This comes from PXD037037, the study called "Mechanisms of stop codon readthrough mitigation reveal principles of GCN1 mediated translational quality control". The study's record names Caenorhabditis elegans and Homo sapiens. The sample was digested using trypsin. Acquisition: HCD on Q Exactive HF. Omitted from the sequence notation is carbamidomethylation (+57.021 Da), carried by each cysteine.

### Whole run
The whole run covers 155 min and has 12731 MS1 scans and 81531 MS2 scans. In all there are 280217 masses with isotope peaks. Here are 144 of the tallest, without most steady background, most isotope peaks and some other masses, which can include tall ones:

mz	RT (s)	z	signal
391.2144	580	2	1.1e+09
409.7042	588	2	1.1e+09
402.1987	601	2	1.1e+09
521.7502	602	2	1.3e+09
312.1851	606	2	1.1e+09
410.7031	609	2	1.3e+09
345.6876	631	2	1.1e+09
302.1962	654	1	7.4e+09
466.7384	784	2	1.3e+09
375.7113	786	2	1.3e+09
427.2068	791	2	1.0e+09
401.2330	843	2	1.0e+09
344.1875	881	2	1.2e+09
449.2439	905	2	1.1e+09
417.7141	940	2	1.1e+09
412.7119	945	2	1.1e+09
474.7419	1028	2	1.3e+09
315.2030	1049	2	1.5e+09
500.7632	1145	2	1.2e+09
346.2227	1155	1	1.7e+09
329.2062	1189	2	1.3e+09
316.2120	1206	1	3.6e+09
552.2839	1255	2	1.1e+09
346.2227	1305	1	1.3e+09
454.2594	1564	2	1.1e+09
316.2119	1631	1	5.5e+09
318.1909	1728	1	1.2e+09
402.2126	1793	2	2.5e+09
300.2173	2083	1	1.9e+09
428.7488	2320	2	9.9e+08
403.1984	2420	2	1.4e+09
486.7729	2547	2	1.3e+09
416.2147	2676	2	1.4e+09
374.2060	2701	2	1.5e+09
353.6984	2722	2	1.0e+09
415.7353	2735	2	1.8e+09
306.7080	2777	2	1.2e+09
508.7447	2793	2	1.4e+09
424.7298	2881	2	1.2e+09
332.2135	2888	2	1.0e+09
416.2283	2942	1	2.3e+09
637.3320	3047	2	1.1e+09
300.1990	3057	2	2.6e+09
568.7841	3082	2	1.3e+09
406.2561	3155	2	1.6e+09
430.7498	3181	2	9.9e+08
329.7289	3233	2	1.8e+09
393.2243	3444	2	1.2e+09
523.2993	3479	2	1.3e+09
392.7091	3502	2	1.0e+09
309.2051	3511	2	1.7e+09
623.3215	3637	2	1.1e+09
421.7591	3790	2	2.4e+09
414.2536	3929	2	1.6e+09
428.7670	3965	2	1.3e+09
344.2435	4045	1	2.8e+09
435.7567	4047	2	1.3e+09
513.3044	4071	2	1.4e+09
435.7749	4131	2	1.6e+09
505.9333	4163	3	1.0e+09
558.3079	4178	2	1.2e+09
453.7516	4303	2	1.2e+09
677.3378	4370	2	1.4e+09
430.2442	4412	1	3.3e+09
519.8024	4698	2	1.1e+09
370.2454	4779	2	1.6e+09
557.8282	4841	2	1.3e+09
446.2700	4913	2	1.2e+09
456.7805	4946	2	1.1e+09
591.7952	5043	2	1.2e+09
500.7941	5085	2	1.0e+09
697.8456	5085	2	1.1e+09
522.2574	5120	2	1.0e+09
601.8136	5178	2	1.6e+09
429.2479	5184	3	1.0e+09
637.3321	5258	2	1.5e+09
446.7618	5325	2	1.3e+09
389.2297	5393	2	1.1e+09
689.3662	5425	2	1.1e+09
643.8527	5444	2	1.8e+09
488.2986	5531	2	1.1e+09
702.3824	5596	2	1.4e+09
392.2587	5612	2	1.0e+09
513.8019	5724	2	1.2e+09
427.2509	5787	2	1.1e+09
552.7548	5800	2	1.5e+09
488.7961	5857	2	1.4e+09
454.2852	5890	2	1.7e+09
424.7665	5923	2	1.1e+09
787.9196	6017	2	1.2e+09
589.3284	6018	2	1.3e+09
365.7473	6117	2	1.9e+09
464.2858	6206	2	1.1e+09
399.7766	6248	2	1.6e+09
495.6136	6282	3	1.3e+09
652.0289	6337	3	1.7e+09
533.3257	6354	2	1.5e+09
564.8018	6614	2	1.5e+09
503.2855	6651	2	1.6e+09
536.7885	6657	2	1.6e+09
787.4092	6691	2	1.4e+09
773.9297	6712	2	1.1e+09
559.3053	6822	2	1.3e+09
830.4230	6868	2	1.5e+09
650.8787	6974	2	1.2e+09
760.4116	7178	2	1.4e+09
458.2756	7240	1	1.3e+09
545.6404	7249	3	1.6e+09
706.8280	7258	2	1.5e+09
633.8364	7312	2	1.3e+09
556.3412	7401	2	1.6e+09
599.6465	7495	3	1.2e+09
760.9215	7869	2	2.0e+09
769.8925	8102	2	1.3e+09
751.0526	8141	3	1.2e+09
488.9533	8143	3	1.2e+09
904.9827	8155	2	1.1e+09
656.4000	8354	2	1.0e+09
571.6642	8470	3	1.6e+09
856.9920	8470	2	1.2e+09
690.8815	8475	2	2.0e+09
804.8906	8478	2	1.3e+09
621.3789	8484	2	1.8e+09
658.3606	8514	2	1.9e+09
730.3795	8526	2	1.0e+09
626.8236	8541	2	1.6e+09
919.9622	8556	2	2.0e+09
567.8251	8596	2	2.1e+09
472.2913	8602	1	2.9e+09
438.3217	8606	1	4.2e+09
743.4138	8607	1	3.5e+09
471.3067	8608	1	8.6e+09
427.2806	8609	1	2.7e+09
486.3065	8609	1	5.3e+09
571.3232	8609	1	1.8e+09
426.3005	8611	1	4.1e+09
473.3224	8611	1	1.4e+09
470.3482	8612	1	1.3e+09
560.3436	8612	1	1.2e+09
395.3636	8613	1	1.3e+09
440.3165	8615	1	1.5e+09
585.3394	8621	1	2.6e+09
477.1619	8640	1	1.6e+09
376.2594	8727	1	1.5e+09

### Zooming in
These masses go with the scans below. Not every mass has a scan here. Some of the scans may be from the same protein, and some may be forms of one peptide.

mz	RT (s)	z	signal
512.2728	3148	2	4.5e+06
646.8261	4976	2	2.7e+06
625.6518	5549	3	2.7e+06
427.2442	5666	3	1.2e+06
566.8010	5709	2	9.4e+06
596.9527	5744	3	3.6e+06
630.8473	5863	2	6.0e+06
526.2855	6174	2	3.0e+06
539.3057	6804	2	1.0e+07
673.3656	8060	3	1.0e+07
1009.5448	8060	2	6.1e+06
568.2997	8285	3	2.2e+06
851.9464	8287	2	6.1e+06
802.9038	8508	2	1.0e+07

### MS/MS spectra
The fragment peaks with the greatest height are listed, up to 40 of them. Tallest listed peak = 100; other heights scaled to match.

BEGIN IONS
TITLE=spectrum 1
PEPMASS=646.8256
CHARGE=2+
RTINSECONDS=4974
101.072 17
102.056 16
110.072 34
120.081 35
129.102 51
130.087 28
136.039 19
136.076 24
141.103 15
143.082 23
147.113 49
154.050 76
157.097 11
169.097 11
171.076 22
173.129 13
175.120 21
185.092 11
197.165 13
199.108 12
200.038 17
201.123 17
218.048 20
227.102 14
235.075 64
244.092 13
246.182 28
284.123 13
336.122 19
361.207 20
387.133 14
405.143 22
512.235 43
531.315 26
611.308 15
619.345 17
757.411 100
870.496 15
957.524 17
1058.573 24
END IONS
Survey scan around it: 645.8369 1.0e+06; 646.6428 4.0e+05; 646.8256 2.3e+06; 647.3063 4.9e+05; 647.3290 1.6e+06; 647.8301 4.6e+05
Matched peaks:
mz,ion
147.113,y1
246.182,y2
361.207,y3
531.315,y5
757.411,y7
870.496,y8
957.524,y9
1058.573,y10
235.075,b2
336.122,b3
129.102,y1-H2O
130.087,y1-NH3
171.076,b2-CH4SO
405.143,b4-H2O
173.129,int SL-CO
199.108,int PE-CO
201.123,int SL
227.102,int PE
284.123,int PEG
512.235,int PEGID
611.308,int PEGIDV
102.056,imm(E)
Best hit: SM(ox)TSLPEGIDVK
ID confidence: 99%
Source protein: TOG domain-containing protein (gcn-1, B3CJ34)

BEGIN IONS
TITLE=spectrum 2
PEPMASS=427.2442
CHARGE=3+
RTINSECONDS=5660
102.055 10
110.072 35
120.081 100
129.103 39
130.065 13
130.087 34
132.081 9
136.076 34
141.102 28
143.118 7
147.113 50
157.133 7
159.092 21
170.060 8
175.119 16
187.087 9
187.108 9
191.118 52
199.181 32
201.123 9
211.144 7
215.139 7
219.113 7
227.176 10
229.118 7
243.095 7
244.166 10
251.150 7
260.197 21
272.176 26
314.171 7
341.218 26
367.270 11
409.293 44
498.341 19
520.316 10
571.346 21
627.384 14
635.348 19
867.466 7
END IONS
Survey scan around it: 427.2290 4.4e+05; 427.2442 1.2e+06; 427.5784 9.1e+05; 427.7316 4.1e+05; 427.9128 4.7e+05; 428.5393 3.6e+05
Matched peaks:
mz,ion
147.113,y1
244.166,y4^2+
867.466,y7
129.103,y1-H2O
130.087,y1-NH3
272.176,a2
341.218,int LQV
102.055,imm(E)
110.072,imm(H)
159.092,imm(W)
Best hit: LWIENHLQVK
ID confidence: 90%
Source protein: TOG domain-containing protein (gcn-1, B3CJ34)

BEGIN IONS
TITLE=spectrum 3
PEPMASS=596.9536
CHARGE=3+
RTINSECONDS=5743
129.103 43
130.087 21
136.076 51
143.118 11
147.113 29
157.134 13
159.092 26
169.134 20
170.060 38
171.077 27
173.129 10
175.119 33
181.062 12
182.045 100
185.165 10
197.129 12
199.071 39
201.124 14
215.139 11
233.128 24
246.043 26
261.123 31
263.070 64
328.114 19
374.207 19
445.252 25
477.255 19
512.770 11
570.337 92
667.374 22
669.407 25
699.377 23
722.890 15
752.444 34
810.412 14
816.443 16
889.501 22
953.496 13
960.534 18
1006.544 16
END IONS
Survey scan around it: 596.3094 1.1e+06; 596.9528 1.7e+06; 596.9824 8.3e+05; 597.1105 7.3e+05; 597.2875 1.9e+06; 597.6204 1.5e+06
Matched peaks:
mz,ion
175.119,y1
570.337,y5
669.407,y6
816.443,y7
953.496,y8
477.255,y8^2+
512.770,y9^2+
699.377,y12^2+
263.070,b2
752.444,y7-CH4SO
889.501,y8-CH4SO
445.252,y8-CH4SO^2+
960.534,y9-CH4SO
667.374,y12-CH4SO^2+
199.071,b2-CH4SO
328.114,b3-CH4SO
374.207,int PYL
136.076,imm(Y)
Best hit: DM(ox)EPYLAHM(ox)VPGLQR
ID confidence: 99%
Source protein: TOG domain-containing protein (gcn-1, B3CJ34)

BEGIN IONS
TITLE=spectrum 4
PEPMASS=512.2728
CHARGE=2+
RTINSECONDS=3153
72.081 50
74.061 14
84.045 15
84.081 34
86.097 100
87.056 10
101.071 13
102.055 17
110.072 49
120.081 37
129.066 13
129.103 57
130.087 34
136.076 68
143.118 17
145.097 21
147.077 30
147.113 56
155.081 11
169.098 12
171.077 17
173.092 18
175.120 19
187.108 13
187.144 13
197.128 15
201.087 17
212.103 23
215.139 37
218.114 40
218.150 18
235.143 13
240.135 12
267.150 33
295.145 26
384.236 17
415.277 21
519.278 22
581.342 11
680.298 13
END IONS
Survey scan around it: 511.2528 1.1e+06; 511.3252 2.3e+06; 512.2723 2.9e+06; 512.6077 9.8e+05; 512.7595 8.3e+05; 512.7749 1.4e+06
Matched peaks:
mz,ion
147.113,y1
218.150,y2
519.278,y5
129.103,y1-H2O
130.087,y1-NH3
102.055,a1
215.139,a2
72.081,imm(V)
74.061,imm(T)
84.045,imm(E-H2O)
84.081,imm(K-NH3)
86.097,imm(L/I)
136.076,imm(Y)
Best hit: ELYVTAEAK
ID confidence: 90%
Source protein: TOG domain-containing protein (gcn-1, B3CJ34)

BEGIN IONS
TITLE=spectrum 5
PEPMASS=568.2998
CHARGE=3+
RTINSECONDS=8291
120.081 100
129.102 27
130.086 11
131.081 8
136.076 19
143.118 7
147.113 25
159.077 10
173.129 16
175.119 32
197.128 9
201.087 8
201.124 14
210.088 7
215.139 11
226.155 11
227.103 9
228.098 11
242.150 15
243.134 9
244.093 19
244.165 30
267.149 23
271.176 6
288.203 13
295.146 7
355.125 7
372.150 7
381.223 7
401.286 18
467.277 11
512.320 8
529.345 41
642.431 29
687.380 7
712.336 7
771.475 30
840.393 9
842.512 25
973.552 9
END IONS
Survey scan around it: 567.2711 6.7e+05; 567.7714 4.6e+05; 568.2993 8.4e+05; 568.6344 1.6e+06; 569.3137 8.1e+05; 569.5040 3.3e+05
Matched peaks:
mz,ion
175.119,y1
288.203,y2
401.286,y3
529.345,y4
642.431,y5
771.475,y6
842.512,y7
973.552,y8
159.077,b2
271.176,y2-NH3
512.320,y4-NH3
228.098,b3-H2O
131.081,a2
372.150,int QDQ
Best hit: GTSIQDQMAEIQLIR
ID confidence: 99%
Source protein: TOG domain-containing protein (gcn-1, B3CJ34)

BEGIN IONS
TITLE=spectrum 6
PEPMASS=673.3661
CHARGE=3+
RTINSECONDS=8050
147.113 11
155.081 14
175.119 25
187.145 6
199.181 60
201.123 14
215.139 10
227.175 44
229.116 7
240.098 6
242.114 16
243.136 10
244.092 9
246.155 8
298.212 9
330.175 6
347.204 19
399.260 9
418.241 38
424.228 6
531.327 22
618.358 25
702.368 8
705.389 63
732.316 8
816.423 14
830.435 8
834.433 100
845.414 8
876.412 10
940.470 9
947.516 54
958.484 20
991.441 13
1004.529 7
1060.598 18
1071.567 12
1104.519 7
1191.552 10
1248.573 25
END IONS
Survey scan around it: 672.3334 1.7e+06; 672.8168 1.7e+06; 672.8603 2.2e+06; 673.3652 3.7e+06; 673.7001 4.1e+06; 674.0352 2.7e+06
Matched peaks:
mz,ion
175.119,y1
246.155,y2
347.204,y3
418.241,y4
531.327,y5
618.358,y6
705.389,y7
834.433,y8
947.516,y9
1060.598,y10
227.175,b2
298.212,b3
399.260,b4
702.368,b7
958.484,b9
1071.567,b10
330.175,y3-NH3
816.423,y8-H2O
940.470,b9-H2O
199.181,a2
201.123,int SL
215.139,int IE-CO
243.136,int IE
244.092,int DQ
Best hit: LLATSTDQQLIESSLATAR
ID confidence: 99%
Source protein: TOG domain-containing protein (gcn-1, B3CJ34)

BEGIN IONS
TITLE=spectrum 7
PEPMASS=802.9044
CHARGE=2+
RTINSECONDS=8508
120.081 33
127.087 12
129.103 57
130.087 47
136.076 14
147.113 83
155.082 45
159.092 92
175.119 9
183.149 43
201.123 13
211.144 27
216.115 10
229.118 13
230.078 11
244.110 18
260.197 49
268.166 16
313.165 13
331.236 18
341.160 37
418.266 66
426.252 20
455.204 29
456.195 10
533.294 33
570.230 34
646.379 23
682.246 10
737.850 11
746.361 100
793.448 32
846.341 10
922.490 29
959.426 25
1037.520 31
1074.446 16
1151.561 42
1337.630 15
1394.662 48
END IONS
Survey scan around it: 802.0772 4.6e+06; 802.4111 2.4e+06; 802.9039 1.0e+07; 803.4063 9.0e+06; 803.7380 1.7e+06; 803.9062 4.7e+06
Matched peaks:
mz,ion
147.113,y1
260.197,y2
331.236,y3
418.266,y4
533.294,y5
646.379,y6
793.448,y7
922.490,y8
1037.520,y9
1151.561,y10
1337.630,y11
1394.662,y12
746.361,y13^2+
211.144,b2
268.166,b3
959.426,b8
129.103,y1-H2O
130.087,y1-NH3
737.850,y13-NH3^2+
183.149,a2
127.087,int PG-CO
155.082,int PG
201.123,int LD-CO
216.115,int GW-CO
229.118,int LD
230.078,int ND
244.110,int GW
341.160,int PGW
455.204,int PGWN
570.230,int PGWND
120.081,imm(F)
159.092,imm(W)
Best hit: IPGWNDEFLDSALK
ID confidence: 99%
Source protein: TOG domain-containing protein (gcn-1, B3CJ34)

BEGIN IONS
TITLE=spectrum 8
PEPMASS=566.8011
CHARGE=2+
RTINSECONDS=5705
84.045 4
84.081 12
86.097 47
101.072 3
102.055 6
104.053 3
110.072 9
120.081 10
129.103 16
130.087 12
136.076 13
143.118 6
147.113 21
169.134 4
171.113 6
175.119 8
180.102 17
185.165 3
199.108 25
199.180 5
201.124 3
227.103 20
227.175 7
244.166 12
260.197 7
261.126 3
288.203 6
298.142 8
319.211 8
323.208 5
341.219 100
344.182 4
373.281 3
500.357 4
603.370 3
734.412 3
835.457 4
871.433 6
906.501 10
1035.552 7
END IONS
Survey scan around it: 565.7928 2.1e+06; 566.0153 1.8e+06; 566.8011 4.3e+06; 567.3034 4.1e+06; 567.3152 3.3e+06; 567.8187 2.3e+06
Matched peaks:
mz,ion
147.113,y1
260.197,y2
373.281,y3
603.370,y5
734.412,y6
835.457,y7
906.501,y8
1035.552,y9
227.103,b2
298.142,b3
129.103,y1-H2O
130.087,y1-NH3
199.108,a2
344.182,int TEL
84.045,imm(E-H2O)
84.081,imm(K-NH3)
86.097,imm(L/I)
102.055,imm(E)
104.053,imm(M)
Best hit: PEATMTELLK
ID confidence: 99%
Source protein: TOG domain-containing protein (gcn-1, B3CJ34)

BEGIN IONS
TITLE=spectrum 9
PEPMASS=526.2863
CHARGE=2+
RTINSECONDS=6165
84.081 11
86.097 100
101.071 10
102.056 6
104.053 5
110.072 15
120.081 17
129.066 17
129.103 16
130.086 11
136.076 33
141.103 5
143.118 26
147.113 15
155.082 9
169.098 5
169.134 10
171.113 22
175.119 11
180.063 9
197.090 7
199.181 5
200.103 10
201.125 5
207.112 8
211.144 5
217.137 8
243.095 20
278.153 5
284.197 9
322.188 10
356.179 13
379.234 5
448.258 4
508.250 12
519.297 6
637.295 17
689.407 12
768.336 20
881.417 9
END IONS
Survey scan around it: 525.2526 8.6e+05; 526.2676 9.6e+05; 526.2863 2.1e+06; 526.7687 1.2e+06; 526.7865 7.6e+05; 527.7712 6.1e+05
Matched peaks:
mz,ion
147.113,y1
278.153,y2
448.258,y4
519.297,y5
689.407,y7
129.066,b2
200.103,b3
129.103,y1-H2O
130.086,y1-NH3
101.071,a2
143.118,int GI-CO
171.113,int GI
84.081,imm(K-NH3)
86.097,imm(L/I)
104.053,imm(M)
136.076,imm(Y)
Best hit: GAAYGIAGLMK
ID confidence: 99%
Source protein: TOG domain-containing protein (gcn-1, B3CJ34)

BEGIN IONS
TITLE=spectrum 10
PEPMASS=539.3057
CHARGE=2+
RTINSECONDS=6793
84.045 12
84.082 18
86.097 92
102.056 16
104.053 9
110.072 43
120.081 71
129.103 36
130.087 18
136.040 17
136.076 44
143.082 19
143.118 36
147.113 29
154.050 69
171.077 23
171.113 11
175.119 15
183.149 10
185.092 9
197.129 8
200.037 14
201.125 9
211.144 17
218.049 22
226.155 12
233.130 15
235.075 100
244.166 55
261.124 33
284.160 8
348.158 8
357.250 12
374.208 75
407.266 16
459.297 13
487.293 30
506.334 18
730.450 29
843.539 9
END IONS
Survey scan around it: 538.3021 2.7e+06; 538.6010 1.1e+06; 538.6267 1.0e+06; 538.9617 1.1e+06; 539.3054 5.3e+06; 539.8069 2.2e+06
Matched peaks:
mz,ion
147.113,y1
244.166,y2
357.250,y3
730.450,y6
843.539,y7
235.075,b2
348.158,b3
129.103,y1-H2O
130.087,y1-NH3
226.155,y2-H2O
171.077,b2-CH4SO
284.160,b3-CH4SO
374.208,int LPY
487.293,int LPYL
84.082,imm(K-NH3)
86.097,imm(L/I)
104.053,imm(M)
136.076,imm(Y)
Best hit: SM(ox)LPYLLPK
ID confidence: 99%
Source protein: TOG domain-containing protein (gcn-1, B3CJ34)

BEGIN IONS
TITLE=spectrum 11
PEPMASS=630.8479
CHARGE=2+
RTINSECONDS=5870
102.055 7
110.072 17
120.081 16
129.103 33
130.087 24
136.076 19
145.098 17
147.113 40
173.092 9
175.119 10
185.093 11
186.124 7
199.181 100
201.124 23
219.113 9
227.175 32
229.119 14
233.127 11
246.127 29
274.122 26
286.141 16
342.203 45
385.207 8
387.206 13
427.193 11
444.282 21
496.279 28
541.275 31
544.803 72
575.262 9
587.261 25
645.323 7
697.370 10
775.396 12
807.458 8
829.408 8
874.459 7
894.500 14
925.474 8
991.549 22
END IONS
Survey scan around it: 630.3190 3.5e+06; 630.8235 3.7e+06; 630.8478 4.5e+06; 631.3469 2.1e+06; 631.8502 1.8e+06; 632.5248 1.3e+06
Matched peaks:
mz,ion
147.113,y1
444.282,y4
807.458,y7
894.500,y8
991.549,y9
496.279,y9^2+
544.803,y10^2+
173.092,b2
129.103,y1-H2O
130.087,y1-NH3
145.098,a2
385.207,int SLPS
645.323,int PPSYSL
136.076,imm(Y)
Best hit: TAPPSYSLPSIK
ID confidence: 99%
Source protein: TOG domain-containing protein (gcn-1, B3CJ34)

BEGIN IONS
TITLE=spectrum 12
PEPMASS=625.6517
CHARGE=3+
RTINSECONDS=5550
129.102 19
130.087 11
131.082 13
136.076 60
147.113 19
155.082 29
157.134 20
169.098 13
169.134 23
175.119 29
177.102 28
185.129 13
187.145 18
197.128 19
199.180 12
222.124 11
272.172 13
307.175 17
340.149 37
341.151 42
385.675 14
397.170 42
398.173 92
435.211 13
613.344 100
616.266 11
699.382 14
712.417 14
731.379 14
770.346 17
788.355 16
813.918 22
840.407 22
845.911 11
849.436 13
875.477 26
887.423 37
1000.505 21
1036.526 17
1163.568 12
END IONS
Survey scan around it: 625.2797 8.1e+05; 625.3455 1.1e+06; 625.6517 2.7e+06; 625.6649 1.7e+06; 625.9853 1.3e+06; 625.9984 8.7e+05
Matched peaks:
mz,ion
175.119,y1
731.379,y13^2+
845.911,y15^2+
185.129,b2
699.382,y13-CH4SO^2+
813.918,y15-CH4SO^2+
397.170,b4-NH3
157.134,a2
Best hit: LANDTNDIGDRVIGM(ox)VR
ID confidence: 60%
Source protein: TOG domain-containing protein (gcn-1, B3CJ34), if the peptide is right
Another precursor seems to contribute: DRTGADATVIYVPAAGAAR/3 at m/z 625.67, with y7 613.344, b6 616.266, b8 788.355, y9 875.477, b9 887.423, b10 1000.505, b11 1163.568

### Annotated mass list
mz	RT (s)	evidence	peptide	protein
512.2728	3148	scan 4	ELYVTAEAK	gcn-1
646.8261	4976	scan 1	SM(ox)TSLPEGIDVK	gcn-1
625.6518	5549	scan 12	LANDTNDIGDRVIGM(ox)VR (uncertain)	gcn-1, if the peptide is right
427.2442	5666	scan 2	LWIENHLQVK	gcn-1
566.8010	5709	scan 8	PEATMTELLK	gcn-1
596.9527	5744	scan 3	DM(ox)EPYLAHM(ox)VPGLQR	gcn-1
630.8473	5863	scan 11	TAPPSYSLPSIK	gcn-1
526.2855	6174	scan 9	GAAYGIAGLMK	gcn-1
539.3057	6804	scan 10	SM(ox)LPYLLPK	gcn-1
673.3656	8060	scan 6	LLATSTDQQLIESSLATAR	gcn-1
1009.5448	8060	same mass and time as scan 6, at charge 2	LLATSTDQQLIESSLATAR	gcn-1
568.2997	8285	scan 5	GTSIQDQMAEIQLIR	gcn-1
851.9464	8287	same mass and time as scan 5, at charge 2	GTSIQDQMAEIQLIR	gcn-1
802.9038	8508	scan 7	IPGWNDEFLDSALK	gcn-1

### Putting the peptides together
- Scans 1, 2, 3, 4, 5, 6, 7, 8, 9, 10 and 11: 11 peptides of TOG domain-containing protein (gcn-1, B3CJ34). These scans cover residues 455-466, 547-558, 778-792, 828-836, 912-925, 1121-1130, 1365-1375, 1619-1633, 2046-2054 and 2346-2374 of its 2634 residues. Scan 12 may belong here too.